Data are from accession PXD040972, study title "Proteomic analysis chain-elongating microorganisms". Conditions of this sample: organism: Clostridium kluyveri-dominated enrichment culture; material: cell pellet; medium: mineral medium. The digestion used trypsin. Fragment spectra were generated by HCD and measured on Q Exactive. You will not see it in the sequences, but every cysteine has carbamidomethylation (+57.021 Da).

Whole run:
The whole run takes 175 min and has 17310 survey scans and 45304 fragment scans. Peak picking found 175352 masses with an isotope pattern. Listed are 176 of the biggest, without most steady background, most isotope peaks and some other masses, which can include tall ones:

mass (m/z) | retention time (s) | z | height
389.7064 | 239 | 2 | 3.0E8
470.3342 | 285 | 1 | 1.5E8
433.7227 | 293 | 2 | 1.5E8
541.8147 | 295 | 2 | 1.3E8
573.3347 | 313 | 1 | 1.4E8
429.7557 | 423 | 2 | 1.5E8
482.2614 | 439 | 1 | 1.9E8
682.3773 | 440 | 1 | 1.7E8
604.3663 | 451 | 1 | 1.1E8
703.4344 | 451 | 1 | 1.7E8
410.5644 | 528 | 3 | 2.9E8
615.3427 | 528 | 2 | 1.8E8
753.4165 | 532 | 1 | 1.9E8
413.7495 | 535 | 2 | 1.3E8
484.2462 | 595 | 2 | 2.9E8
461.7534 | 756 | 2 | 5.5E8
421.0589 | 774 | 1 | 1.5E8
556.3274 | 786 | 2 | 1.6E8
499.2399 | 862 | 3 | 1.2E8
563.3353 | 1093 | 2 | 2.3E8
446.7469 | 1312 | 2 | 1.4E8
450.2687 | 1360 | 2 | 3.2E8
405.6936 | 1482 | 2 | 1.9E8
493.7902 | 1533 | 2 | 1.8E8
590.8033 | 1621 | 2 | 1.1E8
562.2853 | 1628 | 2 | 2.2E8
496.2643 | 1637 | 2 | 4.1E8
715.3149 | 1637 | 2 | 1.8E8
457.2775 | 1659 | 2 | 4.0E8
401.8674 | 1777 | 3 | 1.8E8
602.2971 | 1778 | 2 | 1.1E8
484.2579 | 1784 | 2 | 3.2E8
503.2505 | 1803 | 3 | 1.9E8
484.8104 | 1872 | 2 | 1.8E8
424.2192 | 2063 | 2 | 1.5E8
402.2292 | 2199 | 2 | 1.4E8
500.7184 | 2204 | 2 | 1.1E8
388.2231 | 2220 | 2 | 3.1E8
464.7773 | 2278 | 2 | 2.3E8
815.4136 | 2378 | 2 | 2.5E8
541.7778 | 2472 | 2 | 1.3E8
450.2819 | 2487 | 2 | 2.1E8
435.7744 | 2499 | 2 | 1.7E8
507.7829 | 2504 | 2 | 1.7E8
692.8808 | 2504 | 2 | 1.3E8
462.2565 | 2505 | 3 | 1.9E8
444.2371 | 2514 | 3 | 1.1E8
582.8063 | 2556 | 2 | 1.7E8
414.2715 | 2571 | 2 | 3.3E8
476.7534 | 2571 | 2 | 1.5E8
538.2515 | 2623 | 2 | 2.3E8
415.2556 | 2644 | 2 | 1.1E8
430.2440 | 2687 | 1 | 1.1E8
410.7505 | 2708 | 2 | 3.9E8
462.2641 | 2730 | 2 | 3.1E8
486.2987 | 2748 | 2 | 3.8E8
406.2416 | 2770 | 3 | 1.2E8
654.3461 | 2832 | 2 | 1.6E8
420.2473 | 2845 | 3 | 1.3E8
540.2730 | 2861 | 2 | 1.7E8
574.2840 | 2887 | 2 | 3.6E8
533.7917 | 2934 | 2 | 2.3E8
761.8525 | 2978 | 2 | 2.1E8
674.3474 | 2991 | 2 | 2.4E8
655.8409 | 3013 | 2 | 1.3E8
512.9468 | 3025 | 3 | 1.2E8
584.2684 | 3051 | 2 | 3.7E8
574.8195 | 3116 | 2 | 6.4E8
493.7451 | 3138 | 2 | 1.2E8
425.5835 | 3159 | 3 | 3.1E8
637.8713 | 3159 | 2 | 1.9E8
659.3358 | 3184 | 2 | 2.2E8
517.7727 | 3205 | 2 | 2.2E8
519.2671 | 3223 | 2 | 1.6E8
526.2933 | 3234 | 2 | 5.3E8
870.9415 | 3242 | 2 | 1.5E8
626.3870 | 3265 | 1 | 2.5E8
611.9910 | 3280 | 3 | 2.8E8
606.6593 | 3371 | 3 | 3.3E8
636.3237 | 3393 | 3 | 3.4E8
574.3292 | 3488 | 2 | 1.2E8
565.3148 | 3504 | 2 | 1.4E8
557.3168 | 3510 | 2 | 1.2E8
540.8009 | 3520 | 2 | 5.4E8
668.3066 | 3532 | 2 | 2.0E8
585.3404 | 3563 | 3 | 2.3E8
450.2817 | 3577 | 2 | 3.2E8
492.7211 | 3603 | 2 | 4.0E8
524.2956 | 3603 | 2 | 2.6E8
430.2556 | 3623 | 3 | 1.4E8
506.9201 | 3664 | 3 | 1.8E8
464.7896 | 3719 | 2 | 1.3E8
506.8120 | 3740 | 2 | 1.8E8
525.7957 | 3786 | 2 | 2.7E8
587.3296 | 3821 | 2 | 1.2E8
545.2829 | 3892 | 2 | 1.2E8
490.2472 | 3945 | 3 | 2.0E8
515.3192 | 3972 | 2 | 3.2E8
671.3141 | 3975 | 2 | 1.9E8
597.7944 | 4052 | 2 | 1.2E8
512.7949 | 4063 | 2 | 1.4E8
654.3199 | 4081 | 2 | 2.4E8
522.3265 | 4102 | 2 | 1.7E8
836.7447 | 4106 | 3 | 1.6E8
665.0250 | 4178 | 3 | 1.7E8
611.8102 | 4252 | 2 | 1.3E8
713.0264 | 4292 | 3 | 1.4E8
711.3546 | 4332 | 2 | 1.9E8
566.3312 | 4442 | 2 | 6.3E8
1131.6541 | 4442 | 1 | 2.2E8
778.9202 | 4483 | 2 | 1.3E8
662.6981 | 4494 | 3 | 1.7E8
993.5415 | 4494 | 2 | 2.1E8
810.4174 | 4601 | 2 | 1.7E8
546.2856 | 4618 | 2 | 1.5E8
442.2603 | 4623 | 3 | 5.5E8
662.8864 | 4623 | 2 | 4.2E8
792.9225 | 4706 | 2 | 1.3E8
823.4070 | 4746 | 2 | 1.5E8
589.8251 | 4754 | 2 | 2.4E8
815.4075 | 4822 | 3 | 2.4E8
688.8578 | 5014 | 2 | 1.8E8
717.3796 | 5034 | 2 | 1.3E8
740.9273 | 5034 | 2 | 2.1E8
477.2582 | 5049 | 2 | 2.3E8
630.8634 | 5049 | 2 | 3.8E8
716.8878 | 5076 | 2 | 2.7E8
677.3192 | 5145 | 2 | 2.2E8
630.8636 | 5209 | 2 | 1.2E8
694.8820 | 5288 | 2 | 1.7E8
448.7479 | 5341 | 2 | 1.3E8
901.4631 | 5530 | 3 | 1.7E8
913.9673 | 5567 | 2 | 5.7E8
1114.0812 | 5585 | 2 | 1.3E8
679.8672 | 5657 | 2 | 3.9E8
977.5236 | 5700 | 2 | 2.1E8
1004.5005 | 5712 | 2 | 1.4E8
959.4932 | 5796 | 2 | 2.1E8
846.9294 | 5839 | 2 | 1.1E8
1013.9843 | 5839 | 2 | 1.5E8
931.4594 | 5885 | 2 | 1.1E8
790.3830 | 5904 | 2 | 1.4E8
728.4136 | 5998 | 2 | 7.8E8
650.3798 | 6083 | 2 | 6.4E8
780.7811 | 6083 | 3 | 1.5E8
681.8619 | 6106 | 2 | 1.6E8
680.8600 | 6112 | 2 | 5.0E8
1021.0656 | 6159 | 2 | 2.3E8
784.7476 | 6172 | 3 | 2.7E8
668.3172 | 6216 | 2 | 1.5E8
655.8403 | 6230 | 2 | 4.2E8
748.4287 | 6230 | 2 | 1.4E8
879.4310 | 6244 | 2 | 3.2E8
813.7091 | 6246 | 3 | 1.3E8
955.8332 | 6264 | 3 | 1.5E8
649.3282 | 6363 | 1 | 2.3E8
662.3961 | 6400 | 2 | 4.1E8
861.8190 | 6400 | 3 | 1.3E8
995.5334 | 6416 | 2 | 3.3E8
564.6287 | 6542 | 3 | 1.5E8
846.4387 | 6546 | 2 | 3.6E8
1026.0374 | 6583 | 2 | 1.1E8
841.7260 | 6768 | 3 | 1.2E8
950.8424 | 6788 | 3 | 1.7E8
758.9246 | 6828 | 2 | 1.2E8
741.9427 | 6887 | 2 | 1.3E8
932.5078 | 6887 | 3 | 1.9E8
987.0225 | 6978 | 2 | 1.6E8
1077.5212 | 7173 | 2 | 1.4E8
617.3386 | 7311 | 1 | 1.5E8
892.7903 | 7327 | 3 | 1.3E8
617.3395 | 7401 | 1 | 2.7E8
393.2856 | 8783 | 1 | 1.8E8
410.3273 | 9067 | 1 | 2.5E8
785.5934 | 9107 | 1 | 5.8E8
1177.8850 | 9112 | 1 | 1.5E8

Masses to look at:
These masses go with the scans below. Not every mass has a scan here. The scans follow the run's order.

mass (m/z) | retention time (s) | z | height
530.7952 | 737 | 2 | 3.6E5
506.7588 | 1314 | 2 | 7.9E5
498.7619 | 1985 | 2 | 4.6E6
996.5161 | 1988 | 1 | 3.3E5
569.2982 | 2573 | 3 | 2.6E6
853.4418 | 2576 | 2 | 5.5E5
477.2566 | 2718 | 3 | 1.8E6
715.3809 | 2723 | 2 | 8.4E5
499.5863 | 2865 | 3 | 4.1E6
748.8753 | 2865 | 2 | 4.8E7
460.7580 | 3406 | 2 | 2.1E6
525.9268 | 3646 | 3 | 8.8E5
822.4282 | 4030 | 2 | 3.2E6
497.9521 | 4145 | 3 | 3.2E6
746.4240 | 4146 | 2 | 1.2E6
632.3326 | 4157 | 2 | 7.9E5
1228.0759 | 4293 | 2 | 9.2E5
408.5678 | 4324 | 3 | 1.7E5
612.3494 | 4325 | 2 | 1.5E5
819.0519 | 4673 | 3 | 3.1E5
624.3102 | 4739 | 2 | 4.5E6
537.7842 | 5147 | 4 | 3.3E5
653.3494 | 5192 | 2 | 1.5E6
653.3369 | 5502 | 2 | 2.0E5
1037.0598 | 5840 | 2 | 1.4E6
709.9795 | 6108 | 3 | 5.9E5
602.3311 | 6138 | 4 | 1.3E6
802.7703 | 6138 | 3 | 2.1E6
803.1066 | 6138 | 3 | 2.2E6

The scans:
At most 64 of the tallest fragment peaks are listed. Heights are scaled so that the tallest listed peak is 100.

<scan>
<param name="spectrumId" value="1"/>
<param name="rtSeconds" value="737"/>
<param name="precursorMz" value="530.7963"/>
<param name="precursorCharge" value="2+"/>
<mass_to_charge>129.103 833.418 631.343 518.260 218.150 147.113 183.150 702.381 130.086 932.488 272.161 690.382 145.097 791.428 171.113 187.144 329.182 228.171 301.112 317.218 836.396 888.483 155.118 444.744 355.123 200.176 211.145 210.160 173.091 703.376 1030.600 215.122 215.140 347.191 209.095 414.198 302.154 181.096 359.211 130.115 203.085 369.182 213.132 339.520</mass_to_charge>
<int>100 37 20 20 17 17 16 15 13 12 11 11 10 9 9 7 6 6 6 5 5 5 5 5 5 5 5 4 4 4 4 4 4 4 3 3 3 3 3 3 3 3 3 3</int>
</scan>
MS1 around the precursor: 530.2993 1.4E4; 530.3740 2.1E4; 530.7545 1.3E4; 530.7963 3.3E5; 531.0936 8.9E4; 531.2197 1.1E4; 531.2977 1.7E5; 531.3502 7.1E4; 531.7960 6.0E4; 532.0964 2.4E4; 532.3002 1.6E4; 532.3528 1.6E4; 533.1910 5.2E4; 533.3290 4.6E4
Top hit: KVMAIGNEAK
Confidence in the match: 99%
Labelled peaks:
  129.103 y1-18
  833.418 y8
  631.343 y6
  518.260 y5
  218.150 y2
  147.113 y1
  702.381 y7
  130.086 y1-17
  932.488 y9
  171.113 internal IG
  329.182 y3-18
  228.171 b2
  200.176 a2
  211.145 b2-17
  210.160 b2-18
  347.191 y3
  414.198 internal IGNE
  302.154 internal VMA
  359.211 b3
  203.085 internal MA

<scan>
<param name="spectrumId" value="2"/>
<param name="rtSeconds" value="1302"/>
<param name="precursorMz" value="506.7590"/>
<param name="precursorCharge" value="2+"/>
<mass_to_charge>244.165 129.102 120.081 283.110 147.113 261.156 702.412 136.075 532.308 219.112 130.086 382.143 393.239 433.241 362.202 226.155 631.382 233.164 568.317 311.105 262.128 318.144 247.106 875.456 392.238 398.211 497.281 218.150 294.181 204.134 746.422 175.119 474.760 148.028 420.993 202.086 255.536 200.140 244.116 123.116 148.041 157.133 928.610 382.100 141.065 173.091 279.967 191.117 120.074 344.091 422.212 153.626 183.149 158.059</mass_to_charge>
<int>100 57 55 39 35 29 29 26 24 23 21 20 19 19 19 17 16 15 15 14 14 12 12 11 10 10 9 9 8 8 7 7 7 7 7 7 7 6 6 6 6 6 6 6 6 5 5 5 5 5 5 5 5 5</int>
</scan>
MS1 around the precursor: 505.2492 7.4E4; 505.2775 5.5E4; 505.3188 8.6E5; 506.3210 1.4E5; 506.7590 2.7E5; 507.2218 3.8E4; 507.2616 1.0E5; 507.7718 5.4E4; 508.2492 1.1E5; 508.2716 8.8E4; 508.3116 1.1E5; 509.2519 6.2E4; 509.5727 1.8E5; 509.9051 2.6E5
Top hit: M[Oxidation]YAVVATGGK
Confidence in the match: 99%
Labelled peaks:
  129.102 y1-18
  283.110 a2
  147.113 y1
  261.156 y3
  702.412 y8
  136.075 Y immonium
  532.308 y6
  130.086 y1-17
  382.143 b3
  433.241 y5
  362.202 y4
  631.382 y7
  311.105 b2
  318.144 b3-64
  247.106 b2-64
  204.134 y2
  474.760 prec-64^2

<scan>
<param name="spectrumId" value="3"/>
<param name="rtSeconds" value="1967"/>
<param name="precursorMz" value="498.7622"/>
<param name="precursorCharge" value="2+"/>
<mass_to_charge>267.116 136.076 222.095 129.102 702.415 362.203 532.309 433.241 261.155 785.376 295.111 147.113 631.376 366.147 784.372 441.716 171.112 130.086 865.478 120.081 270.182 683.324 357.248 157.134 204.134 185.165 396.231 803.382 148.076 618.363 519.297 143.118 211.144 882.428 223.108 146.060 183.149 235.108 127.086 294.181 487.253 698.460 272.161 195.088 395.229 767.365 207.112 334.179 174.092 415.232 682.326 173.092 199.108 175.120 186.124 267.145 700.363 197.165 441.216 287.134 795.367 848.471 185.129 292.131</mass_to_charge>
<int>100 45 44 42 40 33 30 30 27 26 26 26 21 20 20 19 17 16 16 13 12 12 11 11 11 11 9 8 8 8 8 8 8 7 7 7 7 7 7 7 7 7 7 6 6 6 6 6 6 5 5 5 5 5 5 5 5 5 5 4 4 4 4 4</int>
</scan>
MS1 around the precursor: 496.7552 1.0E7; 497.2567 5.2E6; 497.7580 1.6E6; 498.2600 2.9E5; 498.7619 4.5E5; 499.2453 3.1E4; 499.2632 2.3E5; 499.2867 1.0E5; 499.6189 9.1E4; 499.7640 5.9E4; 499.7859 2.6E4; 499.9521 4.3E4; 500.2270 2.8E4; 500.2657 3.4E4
Against scan 2, the neutral mass is about 15.99 Da lighter. The peaks in common include scan 2's y1, y2, y3, y4, y5, y6, y7 and y8. Shifted by that mass: scan 2's b2 to 295.111, b3 to 366.147.
Top hit: MYAVVATGGK
Confidence in the match: 99%
Labelled peaks:
  267.116 a2
  136.076 Y immonium
  129.102 y1-18
  702.415 y8
  362.203 y4
  532.309 y6
  433.241 y5
  261.155 y3
  295.111 b2
  147.113 y1
  631.376 y7
  366.147 b3
  171.112 internal AV
  130.086 y1-17
  865.478 y9
  270.182 internal AVV
  204.134 y2
  143.118 internal AV-28
  235.108 internal YA
  272.161 internal VAT
  207.112 internal YA-28
  334.179 internal YAV
  415.232 y5-18
  173.092 internal AT
  186.124 y2-18
  287.134 internal ATGG

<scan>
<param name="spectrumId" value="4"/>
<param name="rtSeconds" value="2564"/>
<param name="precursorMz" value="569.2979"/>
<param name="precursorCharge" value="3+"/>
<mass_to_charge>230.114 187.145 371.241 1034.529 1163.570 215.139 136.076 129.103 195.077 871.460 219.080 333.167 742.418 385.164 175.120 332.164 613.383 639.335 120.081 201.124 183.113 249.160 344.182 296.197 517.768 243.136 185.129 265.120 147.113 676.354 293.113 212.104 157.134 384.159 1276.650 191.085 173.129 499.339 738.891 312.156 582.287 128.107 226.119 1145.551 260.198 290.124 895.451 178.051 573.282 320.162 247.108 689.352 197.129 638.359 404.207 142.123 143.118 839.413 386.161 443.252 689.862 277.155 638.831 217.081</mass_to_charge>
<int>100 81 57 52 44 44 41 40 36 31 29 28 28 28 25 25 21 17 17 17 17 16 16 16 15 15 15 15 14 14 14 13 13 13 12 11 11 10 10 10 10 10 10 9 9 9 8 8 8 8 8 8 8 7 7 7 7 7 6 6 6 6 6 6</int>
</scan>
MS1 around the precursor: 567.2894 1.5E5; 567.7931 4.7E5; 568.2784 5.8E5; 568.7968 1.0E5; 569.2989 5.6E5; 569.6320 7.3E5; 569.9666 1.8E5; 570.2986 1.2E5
Top hit: TQVTIEYEENKPVR
Confidence in the match: 99%
Labelled peaks:
  230.114 b2
  187.145 internal TI-28
  371.241 y3
  1034.529 y8
  1163.570 y9
  215.139 internal TI
  136.076 Y immonium
  871.460 y7
  742.418 y6
  175.120 y1
  613.383 y5
  201.124 internal VT
  183.113 internal VT-18
  344.182 internal TIE
  517.768 y8^2
  243.136 internal IE
  265.120 internal EY-28
  293.113 internal EY
  212.104 b2-18
  1276.650 y10
  173.129 internal VT-28
  499.339 y4
  738.891 y12^2
  312.156 b3-17
  582.287 y9^2
  1145.551 y9-18
  573.282 y9-18^2
  689.352 y11^2
  197.129 internal PV
  443.252 internal VTIE
  638.831 y10^2

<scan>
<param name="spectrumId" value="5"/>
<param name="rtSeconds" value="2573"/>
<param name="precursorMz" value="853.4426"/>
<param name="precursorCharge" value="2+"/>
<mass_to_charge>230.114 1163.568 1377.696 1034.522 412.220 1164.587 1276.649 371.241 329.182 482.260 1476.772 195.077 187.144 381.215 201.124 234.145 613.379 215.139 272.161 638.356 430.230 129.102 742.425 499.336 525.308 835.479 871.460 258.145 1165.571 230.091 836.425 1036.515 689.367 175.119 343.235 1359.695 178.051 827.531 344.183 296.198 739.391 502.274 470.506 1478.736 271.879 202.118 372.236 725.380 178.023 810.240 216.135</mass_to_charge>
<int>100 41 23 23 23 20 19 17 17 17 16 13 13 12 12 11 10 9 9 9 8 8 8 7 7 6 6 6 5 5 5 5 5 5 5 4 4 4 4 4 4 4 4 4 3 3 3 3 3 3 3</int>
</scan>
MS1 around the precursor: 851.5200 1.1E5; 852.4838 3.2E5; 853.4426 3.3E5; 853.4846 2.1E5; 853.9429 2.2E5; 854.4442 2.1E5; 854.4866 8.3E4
The same neutral mass as scan 4, at another charge and at about the same time. Recurring here: scan 4's y3, y4, y5, y6, y7, y8, y9 and y10.
Top hit: TQVTIEYEENKPVR
Confidence in the match: 99%
Labelled peaks:
  230.114 b2
  1163.568 y9
  1377.696 y11
  1034.522 y8
  412.220 b4-18
  1276.649 y10
  371.241 y3
  329.182 b3
  1476.772 y12
  187.144 internal TI-28
  201.124 internal VT
  613.379 y5
  215.139 internal TI
  430.230 b4
  742.425 y6
  499.336 y4
  525.308 b5-18
  871.460 y7
  175.119 y1
  1359.695 y11-18
  344.183 internal TIE
  202.118 a2

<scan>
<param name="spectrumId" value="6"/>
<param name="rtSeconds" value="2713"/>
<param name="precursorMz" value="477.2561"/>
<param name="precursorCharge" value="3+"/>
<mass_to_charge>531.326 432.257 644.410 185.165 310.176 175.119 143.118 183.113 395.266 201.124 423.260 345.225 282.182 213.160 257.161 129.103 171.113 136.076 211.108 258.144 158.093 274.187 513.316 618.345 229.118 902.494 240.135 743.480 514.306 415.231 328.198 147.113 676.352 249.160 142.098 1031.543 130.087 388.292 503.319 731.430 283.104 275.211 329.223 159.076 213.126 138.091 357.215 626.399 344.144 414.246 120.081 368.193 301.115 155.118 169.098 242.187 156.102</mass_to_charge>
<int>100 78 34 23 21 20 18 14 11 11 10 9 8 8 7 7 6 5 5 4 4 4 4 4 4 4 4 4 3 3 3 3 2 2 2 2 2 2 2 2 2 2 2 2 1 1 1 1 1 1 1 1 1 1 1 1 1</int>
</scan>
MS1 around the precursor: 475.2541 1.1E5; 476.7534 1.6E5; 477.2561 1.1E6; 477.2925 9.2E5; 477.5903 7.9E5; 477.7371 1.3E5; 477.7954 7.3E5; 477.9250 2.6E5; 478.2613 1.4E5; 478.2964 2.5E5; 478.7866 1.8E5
Top hit: AVEVEGNIDDLKK
Confidence in the match: 90%
Labelled peaks:
  143.118 a2
  129.103 y1-18
  171.113 b2
  618.345 y5
  902.494 y8
  147.113 y1
  1031.543 y9
  130.087 y1-17
  388.292 y3
  503.319 y4
  731.430 y6
  275.211 y2
  357.215 y6-18^2

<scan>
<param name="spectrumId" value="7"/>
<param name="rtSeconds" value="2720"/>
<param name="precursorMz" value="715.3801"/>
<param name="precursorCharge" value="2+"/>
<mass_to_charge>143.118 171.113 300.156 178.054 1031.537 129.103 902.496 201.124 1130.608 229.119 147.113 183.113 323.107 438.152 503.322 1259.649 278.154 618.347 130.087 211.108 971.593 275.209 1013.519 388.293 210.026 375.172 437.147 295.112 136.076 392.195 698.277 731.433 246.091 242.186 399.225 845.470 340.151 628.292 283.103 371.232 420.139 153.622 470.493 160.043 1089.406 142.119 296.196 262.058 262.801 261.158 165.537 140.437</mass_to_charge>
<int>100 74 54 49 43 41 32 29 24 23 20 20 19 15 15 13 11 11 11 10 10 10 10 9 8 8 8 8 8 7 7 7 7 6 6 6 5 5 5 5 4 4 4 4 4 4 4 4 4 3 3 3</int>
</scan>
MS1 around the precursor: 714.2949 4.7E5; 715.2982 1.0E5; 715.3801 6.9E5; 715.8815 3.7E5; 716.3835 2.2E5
Same neutral mass as scan 6, in a different charge state and at about the same time. Recurring here: scan 6's y1, y2, y3, y4, y5, y6, y8 and y9.
Top hit: AVEVEGNIDDLKK
Confidence in the match: 99%
Labelled peaks:
  143.118 a2
  171.113 b2
  300.156 b3
  1031.537 y9
  129.103 y1-18
  902.496 y8
  201.124 internal VE-28
  1130.608 y10
  229.119 internal VE
  147.113 y1
  503.322 y4
  1259.649 y11
  618.347 y5
  130.087 y1-17
  211.108 internal VE-18
  275.209 y2
  1013.519 y9-18
  388.293 y3
  731.433 y6
  242.186 internal LK
  399.225 b4
  845.470 y7
  371.232 a4

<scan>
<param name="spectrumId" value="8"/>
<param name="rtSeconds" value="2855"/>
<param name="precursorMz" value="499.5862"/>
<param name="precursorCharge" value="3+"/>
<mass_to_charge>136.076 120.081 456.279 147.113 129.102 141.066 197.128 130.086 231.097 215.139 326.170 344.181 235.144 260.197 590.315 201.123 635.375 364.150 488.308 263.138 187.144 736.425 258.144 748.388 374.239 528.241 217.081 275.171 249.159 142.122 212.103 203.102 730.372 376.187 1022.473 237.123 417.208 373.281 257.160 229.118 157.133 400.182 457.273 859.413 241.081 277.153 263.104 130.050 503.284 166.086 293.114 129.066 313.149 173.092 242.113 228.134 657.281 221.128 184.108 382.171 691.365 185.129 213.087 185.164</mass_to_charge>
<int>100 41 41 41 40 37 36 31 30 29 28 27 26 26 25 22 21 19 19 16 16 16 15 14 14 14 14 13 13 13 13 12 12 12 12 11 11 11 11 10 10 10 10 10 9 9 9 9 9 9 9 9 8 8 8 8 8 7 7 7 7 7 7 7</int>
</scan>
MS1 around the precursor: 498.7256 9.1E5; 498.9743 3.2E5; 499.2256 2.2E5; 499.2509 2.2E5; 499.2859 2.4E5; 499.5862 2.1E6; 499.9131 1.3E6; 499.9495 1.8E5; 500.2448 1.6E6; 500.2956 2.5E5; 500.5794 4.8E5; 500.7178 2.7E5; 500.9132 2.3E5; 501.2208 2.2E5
Top hit: ITEIYEGTSQ[Deamidated]VQK
Confidence in the match: 99%
Labelled peaks:
  136.076 Y immonium
  147.113 y1
  129.102 y1-18
  197.128 b2-18
  130.086 y1-17
  231.097 internal TE
  215.139 b2
  326.170 b3-18
  344.181 b3
  590.315 y5
  201.123 internal Q[Deamidated]V-28
  187.144 a2
  258.144 y2-17
  748.388 y7
  374.239 y3
  217.081 internal SQ[Deamidated]
  275.171 y2
  249.159 internal IY-28
  203.102 internal TE-28
  730.372 y7-18
  1022.473 y9-18
  257.160 y2-18
  229.118 internal Q[Deamidated]V
  457.273 b4
  859.413 y8-18
  277.153 internal IY
  503.284 y4
  293.114 internal YE
  228.134 internal VQ
  691.365 y6
  213.087 internal TE-18

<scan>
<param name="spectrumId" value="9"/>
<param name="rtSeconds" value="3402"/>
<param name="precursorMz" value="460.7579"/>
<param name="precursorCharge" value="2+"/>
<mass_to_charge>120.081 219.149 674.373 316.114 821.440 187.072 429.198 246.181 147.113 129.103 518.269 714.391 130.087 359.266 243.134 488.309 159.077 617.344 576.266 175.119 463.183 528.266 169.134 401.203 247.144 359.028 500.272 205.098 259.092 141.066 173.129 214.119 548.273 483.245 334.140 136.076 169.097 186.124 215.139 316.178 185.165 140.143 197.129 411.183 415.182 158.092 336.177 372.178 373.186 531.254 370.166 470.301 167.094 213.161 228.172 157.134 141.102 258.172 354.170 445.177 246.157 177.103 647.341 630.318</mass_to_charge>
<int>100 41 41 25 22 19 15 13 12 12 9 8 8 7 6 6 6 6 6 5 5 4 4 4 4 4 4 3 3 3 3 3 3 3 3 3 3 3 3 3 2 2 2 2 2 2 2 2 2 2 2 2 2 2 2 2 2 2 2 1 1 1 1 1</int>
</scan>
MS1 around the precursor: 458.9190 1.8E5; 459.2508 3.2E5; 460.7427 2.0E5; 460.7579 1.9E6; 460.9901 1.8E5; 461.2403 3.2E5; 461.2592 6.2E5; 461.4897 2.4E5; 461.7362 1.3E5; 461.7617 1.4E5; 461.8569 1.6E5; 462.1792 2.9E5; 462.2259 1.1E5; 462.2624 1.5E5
Top hit: VFGEELVK
Confidence in the match: 99%
Labelled peaks:
  120.081 F immonium
  219.149 a2
  674.373 y6
  316.114 internal GEE
  821.440 y7
  187.072 internal GE
  429.198 internal GEEL
  246.181 y2
  147.113 y1
  129.103 y1-18
  130.087 y1-17
  359.266 y3
  243.134 internal EL
  488.309 y4
  159.077 internal GE-28
  617.344 y5
  463.183 internal FGEE
  247.144 b2
  205.098 internal FG
  259.092 internal EE
  334.140 internal FGE
  215.139 internal EL-28
  185.165 internal LV-28
  372.178 internal EEL
  470.301 y4-18
  213.161 internal LV
  228.172 y2-18
  177.103 internal FG-28

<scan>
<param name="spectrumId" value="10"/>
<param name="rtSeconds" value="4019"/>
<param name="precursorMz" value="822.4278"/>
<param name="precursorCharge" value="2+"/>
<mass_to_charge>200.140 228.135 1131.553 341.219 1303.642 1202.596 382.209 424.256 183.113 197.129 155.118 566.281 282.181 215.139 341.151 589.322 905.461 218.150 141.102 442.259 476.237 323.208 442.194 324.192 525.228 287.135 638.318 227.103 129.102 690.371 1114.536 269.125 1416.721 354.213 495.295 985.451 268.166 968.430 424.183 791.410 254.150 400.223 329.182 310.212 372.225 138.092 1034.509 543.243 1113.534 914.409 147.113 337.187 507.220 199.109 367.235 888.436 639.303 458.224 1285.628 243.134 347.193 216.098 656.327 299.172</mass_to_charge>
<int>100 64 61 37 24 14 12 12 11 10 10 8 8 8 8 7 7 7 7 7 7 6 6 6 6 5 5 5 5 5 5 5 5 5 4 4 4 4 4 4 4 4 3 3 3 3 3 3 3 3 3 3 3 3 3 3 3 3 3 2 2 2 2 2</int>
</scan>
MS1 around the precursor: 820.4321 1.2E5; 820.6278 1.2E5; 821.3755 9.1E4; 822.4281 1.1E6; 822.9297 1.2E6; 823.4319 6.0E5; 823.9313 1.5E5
Top hit: NLITAPENTTIEEAK
Confidence in the match: 99%
Labelled peaks:
  200.140 a2
  228.135 b2
  1131.553 y10
  341.219 b3
  1303.642 y12
  1202.596 y11
  424.256 b4-18
  197.129 internal IT-18
  566.281 y10^2
  215.139 internal IT
  589.322 y5
  905.461 y8
  218.150 y2
  442.259 b4
  476.237 y4
  323.208 b3-18
  442.194 internal PENT
  324.192 b3-17
  227.103 internal PE
  129.102 y1-18
  690.371 y6
  1114.536 y10-17
  1416.721 y13
  495.295 b5-18
  791.410 y7
  329.182 y3-18
  1034.509 y9
  543.243 internal PENTT
  1113.534 y10-18
  147.113 y1
  199.109 internal PE-28
  888.436 y8-17
  458.224 y4-18
  1285.628 y12-18
  243.134 internal IE
  347.193 y3
  216.098 internal NT
  656.327 internal PENTTI

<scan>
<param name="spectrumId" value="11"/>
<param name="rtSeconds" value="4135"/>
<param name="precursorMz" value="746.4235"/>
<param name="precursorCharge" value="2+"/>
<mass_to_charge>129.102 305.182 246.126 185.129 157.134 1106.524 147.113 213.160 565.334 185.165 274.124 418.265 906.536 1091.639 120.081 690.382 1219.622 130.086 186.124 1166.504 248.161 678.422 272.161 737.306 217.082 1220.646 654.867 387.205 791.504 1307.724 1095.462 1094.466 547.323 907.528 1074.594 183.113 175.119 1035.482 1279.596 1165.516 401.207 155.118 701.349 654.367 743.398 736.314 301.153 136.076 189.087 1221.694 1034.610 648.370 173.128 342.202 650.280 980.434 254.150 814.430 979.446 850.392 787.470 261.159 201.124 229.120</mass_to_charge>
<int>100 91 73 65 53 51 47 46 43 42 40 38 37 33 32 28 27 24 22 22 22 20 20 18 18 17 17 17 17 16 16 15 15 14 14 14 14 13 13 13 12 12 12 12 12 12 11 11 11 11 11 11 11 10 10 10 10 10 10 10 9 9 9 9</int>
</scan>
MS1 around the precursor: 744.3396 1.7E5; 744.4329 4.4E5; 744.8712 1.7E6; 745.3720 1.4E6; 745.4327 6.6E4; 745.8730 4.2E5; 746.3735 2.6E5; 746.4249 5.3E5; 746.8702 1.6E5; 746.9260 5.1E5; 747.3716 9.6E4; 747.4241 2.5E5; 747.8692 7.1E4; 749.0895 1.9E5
Top hit: IASEGKDILFIGTK
Confidence in the match: 99%
Labelled peaks:
  129.102 y1-18
  305.182 y3
  185.129 b2
  157.134 a2
  147.113 y1
  565.334 y5
  418.265 y4
  906.536 y8
  1091.639 y10
  120.081 F immonium
  130.086 y1-17
  186.124 internal GK
  248.161 y2
  678.422 y6
  272.161 b3
  217.082 internal SE
  654.867 y12^2+i
  791.504 y7
  1307.724 y12
  547.323 y5-18
  1074.594 b10
  401.207 b4
  701.349 b7
  654.367 y12^2
  301.153 internal GKD
  189.087 internal SE-28
  1034.610 y9
  342.202 internal DIL
  254.150 b3-18
  814.430 b8
  261.159 internal LF
  201.124 internal DI-28
  229.120 internal DI

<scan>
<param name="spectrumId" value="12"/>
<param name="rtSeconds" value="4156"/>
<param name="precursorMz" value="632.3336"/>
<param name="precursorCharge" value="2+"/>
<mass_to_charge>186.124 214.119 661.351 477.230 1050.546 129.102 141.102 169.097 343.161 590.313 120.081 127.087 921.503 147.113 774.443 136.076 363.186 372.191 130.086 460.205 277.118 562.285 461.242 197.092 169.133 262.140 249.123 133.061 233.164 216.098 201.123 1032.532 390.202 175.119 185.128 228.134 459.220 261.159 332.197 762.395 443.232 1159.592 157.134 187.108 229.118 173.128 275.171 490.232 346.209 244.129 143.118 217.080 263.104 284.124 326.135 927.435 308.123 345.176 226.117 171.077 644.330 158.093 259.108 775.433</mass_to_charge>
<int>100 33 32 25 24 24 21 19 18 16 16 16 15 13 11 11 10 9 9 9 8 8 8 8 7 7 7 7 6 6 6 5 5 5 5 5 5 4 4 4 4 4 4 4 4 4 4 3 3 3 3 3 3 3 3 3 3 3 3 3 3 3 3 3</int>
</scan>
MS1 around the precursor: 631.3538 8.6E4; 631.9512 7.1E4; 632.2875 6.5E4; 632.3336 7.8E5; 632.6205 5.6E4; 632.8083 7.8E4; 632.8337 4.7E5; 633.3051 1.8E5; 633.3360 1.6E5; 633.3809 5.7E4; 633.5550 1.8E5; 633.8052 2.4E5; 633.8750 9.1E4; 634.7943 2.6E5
Top hit: NVEFIAINTDK
Confidence in the match: 99%
Labelled peaks:
  186.124 a2
  214.119 b2
  661.351 y6
  477.230 y4
  1050.546 y9
  129.102 y1-18
  343.161 b3
  590.313 y5
  120.081 F immonium
  921.503 y8
  147.113 y1
  774.443 y7
  363.186 y3
  372.191 internal EFI-18
  130.086 y1-17
  460.205 y4-17
  277.118 internal EF
  461.242 internal EFIA
  197.092 b2-17
  262.140 y2
  249.123 internal EF-28
  233.164 internal FI-28
  216.098 internal NT
  201.123 internal VE-28
  1032.532 y9-18
  390.202 internal EFI
  185.128 internal IA
  228.134 internal IN
  459.220 y4-18
  261.159 internal FI
  332.197 internal FIA
  157.134 internal IA-28
  229.118 internal VE
  490.232 b4
  244.129 y2-18
  217.080 internal TD
  326.135 b3-17
  345.176 y3-18
  644.330 y6-17
  259.108 internal EF-18

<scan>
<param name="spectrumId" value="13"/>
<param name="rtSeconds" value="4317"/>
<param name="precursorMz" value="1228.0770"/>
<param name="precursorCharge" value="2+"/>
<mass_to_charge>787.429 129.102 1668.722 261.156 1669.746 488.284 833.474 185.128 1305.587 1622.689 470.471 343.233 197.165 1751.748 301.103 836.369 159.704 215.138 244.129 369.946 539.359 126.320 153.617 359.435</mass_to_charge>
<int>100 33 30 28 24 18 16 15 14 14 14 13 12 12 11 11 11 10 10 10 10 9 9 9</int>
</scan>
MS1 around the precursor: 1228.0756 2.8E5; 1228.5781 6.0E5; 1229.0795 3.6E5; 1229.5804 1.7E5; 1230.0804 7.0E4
Top hit: KITLTFESDDNDSSDPTTNINK
Confidence in the match: 90%
Labelled peaks:
  787.429 y7
  129.102 y1-18
  1668.722 b15
  261.156 y2
  488.284 y4
  833.474 b7
  1305.587 y12
  1622.689 y15
  343.233 b3
  1751.748 y16
  215.138 internal IT
  244.129 y2-17
  539.359 b5-18

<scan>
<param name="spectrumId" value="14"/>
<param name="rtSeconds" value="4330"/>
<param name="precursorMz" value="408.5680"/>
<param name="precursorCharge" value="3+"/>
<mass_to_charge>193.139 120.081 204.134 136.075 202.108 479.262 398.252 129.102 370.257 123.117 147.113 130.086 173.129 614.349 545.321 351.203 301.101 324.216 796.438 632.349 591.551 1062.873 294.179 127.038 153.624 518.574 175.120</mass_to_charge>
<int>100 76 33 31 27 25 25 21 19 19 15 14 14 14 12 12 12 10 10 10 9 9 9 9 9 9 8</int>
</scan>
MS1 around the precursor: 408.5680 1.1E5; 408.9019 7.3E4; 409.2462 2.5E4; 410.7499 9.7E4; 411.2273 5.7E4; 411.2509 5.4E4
Top hit: RAAVFSIGAFGK
Confidence in the match: 99%
Labelled peaks:
  120.081 F immonium
  204.134 y2
  479.262 y5
  398.252 b4
  129.102 y1-18
  370.257 a4
  147.113 y1
  130.086 y1-17
  545.321 b5
  351.203 y3
  632.349 b6

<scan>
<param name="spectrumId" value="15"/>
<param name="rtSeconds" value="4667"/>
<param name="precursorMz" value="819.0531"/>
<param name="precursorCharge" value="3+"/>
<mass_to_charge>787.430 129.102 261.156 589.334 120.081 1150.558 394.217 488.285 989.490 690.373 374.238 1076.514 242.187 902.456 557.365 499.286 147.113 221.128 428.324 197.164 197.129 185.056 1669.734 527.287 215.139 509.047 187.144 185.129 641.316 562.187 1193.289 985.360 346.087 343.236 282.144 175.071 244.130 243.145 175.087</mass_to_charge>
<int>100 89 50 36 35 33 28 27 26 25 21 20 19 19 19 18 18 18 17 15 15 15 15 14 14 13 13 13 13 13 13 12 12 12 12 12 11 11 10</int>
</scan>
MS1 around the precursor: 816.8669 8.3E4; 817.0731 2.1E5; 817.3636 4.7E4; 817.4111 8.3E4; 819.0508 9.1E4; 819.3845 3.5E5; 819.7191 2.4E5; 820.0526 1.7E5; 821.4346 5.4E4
Same neutral mass as scan 13, at another charge, but 6 min later. Shared peaks include scan 13's b3, y2, y4 and y7.
Top hit: KITLTFESDDNDSSDPTTNINK
Confidence in the match: 99%
Labelled peaks:
  787.430 y7
  129.102 y1-18
  261.156 y2
  589.334 y5
  120.081 F immonium
  1150.558 b10
  394.217 y7^2
  488.285 y4
  989.490 y9
  690.373 y6
  374.238 y3
  1076.514 y10
  242.187 b2
  902.456 y8
  557.365 b5
  147.113 y1
  197.129 internal IT-18
  215.139 internal IT
  187.144 internal IT-28
  343.236 b3
  175.071 internal SS
  244.130 y2-17
  243.145 y2-18

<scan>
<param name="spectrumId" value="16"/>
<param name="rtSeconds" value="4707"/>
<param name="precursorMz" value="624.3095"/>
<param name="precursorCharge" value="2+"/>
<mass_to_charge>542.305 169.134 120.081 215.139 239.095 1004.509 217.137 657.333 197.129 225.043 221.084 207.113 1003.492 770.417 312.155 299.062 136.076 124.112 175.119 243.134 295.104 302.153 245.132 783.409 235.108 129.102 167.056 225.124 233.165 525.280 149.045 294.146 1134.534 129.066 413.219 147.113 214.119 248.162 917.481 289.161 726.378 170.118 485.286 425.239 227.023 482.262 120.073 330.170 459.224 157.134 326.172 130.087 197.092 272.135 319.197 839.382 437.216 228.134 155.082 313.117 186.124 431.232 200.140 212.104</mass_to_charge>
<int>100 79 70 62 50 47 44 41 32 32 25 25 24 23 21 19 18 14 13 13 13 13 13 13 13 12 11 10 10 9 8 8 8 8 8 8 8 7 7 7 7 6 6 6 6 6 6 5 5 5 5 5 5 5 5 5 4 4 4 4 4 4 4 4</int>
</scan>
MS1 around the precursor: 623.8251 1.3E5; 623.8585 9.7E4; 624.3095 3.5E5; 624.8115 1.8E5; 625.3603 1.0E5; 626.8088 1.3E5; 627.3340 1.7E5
Top hit: IMGYGPFYATK
Confidence in the match: 99%
Labelled peaks:
  120.081 F immonium
  217.137 a2
  1003.492 y9
  136.076 Y immonium
  302.153 b3
  245.132 b2
  783.409 y7
  129.102 y1-18
  1134.534 y10
  147.113 y1
  248.162 y2
  726.378 y6
  482.262 y4
  130.087 y1-17
  319.197 y3

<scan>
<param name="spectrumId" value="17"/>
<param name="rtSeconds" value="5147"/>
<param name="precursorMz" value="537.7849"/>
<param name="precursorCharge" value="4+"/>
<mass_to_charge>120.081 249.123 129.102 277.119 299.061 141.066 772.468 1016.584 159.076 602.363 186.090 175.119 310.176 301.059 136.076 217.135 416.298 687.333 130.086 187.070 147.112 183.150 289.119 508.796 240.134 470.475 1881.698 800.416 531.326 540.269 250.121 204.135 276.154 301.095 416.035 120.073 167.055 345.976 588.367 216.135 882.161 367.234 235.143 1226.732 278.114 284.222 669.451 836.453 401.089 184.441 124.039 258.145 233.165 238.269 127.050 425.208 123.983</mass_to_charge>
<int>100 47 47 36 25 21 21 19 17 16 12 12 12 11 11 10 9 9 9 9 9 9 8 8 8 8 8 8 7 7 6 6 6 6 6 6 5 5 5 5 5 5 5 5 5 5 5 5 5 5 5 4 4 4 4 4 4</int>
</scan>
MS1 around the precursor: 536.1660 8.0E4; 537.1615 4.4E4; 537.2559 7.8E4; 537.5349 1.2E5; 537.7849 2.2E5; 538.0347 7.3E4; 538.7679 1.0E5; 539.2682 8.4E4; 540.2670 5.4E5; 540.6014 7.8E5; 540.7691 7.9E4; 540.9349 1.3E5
Top hit: GEFEENSKPIPFGLADIKR picked at isotope +1
Confidence in the match: 90%
Labelled peaks:
  120.081 F immonium
  772.468 y7
  1016.584 y9
  159.076 a2
  602.363 y5
  175.119 y1
  416.298 y3
  187.070 b2
  508.796 y9^2
  531.326 y4
  1226.732 y11

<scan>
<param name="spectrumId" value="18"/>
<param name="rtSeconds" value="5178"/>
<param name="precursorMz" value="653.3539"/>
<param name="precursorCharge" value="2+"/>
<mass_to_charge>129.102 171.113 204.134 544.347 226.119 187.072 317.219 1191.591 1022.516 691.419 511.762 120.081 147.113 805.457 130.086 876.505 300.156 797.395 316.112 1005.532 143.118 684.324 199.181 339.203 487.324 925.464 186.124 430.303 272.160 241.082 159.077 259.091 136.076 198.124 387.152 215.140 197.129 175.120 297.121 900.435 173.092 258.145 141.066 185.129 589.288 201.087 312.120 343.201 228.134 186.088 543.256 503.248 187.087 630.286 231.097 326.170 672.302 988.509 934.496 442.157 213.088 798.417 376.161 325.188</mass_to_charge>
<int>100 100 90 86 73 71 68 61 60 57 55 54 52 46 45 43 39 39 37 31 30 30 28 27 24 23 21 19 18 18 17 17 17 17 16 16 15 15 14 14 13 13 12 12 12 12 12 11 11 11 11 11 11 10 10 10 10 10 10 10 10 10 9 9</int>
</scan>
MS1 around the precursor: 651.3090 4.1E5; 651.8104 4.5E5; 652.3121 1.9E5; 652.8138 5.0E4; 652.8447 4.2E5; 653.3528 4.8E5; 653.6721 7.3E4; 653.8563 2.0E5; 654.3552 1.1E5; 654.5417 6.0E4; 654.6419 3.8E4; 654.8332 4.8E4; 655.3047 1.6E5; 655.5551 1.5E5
Top hit: IGEEANFGGLLGK picked at isotope +1
Confidence in the match: 90%
Labelled peaks:
  129.102 y1-18
  171.113 b2
  204.134 y2
  544.347 y6
  187.072 internal GE
  317.219 y3
  1191.591 y12
  691.419 y7
  120.081 F immonium
  147.113 y1
  805.457 y8
  130.086 y1-17
  300.156 b3
  316.112 internal GEE
  1005.532 y10
  143.118 a2
  487.324 y5
  186.124 y2-18
  430.303 y4
  272.160 a3
  241.082 internal EE-18
  159.077 internal GE-28
  259.091 internal EE
  387.152 internal GEEA
  173.092 internal EA-28
  201.087 internal EA
  228.134 internal GGL
  186.088 internal AN
  231.097 internal EE-28
  988.509 y10-17
  376.161 internal NFGG

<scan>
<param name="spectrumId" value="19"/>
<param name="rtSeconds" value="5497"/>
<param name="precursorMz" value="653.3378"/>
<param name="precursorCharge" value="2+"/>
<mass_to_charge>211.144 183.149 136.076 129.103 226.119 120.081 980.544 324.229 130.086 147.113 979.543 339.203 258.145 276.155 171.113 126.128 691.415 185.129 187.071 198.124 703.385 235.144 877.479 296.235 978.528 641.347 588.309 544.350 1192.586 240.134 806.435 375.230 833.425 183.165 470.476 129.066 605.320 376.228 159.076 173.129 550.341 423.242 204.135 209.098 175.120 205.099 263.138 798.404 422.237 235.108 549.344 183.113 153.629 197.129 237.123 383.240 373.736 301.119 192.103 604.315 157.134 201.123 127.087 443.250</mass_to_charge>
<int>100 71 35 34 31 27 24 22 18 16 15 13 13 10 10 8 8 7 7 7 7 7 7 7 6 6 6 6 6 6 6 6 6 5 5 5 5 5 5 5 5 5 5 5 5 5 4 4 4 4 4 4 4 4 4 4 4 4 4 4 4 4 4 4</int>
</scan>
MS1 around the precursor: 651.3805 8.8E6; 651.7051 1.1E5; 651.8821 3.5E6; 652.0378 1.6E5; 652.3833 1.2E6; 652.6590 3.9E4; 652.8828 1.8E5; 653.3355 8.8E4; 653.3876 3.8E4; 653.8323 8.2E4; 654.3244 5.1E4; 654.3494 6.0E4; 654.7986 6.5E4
Top hit: IGEEAN[Deamidated]FGGLLGK
Confidence in the match: 95%
Labelled peaks:
  129.103 y1-18
  120.081 F immonium
  130.086 y1-17
  147.113 y1
  171.113 b2
  691.415 y7
  877.479 y9
  544.350 y6
  1192.586 y12
  806.435 y8
  204.135 y2

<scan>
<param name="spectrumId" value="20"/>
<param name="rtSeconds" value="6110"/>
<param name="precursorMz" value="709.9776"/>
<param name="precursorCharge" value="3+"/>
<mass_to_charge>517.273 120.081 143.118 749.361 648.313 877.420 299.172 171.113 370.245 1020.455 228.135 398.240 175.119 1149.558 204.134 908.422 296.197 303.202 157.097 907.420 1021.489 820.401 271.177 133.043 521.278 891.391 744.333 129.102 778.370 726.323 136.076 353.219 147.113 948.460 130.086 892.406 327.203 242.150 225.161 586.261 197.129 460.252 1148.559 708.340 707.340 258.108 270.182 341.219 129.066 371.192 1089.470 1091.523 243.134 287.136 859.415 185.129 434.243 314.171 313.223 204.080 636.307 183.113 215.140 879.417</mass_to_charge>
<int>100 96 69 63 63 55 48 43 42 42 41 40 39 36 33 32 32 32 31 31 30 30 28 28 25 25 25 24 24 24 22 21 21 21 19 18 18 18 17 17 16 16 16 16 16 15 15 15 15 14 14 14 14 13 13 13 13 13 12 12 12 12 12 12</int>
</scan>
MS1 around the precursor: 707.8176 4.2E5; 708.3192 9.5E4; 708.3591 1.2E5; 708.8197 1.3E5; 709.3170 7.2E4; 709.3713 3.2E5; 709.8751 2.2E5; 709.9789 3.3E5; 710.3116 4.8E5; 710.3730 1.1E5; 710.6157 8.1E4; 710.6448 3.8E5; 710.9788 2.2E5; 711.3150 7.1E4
Top hit: DSFVHSAFECAGATMGGVER
Confidence in the match: 99%
Labelled peaks:
  517.273 y5
  120.081 F immonium
  749.361 y7
  648.313 y6
  877.420 y9
  175.119 y1
  820.401 y8
  133.043 C(cam) immonium
  891.391 b8
  744.333 b7
  726.323 b7-18
  948.460 y10
  586.261 b5
  460.252 y4
  287.136 y2-17
  859.415 y9-18

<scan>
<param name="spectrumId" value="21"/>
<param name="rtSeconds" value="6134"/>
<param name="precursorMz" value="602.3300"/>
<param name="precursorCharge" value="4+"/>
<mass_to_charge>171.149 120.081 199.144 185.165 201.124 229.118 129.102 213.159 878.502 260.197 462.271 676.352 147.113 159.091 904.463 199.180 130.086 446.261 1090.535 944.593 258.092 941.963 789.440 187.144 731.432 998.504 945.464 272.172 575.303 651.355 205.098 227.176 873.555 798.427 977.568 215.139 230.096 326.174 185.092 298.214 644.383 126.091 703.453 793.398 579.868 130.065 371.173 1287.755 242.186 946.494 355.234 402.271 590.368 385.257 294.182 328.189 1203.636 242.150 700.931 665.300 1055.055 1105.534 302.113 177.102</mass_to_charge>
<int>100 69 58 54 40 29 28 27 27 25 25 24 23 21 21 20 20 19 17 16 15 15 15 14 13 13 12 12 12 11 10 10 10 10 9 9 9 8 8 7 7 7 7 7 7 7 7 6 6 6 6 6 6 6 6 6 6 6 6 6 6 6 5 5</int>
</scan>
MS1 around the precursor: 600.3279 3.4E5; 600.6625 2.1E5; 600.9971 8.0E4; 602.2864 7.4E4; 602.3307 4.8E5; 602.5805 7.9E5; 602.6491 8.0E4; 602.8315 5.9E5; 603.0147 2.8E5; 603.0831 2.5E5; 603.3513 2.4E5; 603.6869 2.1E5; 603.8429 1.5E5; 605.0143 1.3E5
Top hit: VVVLLGQNHDKLWDITEGELK
Confidence in the match: 99%
Labelled peaks:
  171.149 a2
  199.144 b2
  129.102 y1-18
  260.197 y2
  676.352 y6
  147.113 y1
  159.091 W immonium
  904.463 y8
  130.086 y1-17
  446.261 y4
  1090.535 y9
  941.963 y16^2
  789.440 y7
  998.504 y17^2
  575.303 y5
  298.214 b3
  242.186 y2-18
  1203.636 y10
  1055.055 y18^2

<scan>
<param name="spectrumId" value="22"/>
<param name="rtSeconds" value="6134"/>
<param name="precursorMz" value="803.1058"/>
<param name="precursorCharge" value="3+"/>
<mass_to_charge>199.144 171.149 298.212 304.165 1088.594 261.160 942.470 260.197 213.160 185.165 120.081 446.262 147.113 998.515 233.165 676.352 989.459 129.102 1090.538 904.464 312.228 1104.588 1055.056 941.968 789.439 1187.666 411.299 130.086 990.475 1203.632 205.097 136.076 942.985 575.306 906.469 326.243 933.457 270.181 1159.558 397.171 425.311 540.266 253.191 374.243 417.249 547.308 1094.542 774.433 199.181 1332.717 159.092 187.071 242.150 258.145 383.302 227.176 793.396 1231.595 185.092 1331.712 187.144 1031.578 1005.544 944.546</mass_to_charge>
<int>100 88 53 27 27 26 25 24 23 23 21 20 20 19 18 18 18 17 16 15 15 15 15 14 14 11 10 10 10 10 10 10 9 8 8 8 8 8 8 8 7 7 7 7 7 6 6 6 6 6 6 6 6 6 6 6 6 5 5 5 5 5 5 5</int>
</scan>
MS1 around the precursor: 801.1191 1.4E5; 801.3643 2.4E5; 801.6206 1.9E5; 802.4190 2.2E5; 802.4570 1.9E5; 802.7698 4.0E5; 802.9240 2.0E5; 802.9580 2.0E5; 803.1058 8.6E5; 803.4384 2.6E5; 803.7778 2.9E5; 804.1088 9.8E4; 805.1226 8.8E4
Top hit: VVVLLGQNHDKLWDITEGELK picked at isotope +1
Confidence in the match: 99%
Labelled peaks:
  199.144 b2
  171.149 a2
  298.212 b3
  942.470 y16^2+i
  260.197 y2
  213.160 internal VL
  185.165 internal VL-28
  446.262 y4
  147.113 y1
  998.515 y17^2
  676.352 y6
  129.102 y1-18
  1090.538 y9
  904.464 y8
  312.228 internal VVL
  1104.588 y19^2
  1055.056 y18^2
  941.968 y16^2
  789.439 y7
  411.299 b4
  130.086 y1-17
  1203.632 y10
  575.306 y5
  326.243 internal VLL
  933.457 y16-17^2
  425.311 internal VVLL
  199.181 internal LL-28
  1332.717 y11+i
  159.092 W immonium
  187.071 internal EG
  383.302 a4
  227.176 internal LL
  1331.712 y11

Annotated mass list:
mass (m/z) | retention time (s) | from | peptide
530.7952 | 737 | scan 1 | KVMAIGNEAK
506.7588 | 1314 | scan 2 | M[Oxidation]YAVVATGGK
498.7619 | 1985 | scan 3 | MYAVVATGGK
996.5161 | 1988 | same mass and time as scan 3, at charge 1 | MYAVVATGGK
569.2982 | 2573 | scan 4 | TQVTIEYEENKPVR
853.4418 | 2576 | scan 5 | TQVTIEYEENKPVR
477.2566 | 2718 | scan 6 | AVEVEGNIDDLKK
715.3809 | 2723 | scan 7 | AVEVEGNIDDLKK
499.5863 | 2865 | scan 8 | ITEIYEGTSQ[Deamidated]VQK
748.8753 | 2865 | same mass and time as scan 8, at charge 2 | ITEIYEGTSQ[Deamidated]VQK
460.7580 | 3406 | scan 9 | VFGEELVK
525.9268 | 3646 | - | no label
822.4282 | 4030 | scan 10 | NLITAPENTTIEEAK
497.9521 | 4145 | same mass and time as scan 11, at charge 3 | IASEGKDILFIGTK
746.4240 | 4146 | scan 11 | IASEGKDILFIGTK
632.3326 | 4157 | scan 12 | NVEFIAINTDK
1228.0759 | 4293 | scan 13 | KITLTFESDDNDSSDPTTNINK
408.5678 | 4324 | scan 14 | RAAVFSIGAFGK
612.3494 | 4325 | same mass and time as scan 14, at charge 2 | RAAVFSIGAFGK
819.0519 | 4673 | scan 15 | KITLTFESDDNDSSDPTTNINK
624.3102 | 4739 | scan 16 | IMGYGPFYATK
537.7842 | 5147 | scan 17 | GEFEENSKPIPFGLADIKR picked at isotope +1
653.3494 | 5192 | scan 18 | IGEEANFGGLLGK picked at isotope +1
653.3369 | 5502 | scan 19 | IGEEAN[Deamidated]FGGLLGK
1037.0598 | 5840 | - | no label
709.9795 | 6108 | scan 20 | DSFVHSAFECAGATMGGVER
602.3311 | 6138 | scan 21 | VVVLLGQNHDKLWDITEGELK
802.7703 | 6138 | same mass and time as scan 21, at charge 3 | VVVLLGQNHDKLWDITEGELK
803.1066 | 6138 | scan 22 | VVVLLGQNHDKLWDITEGELK picked at isotope +1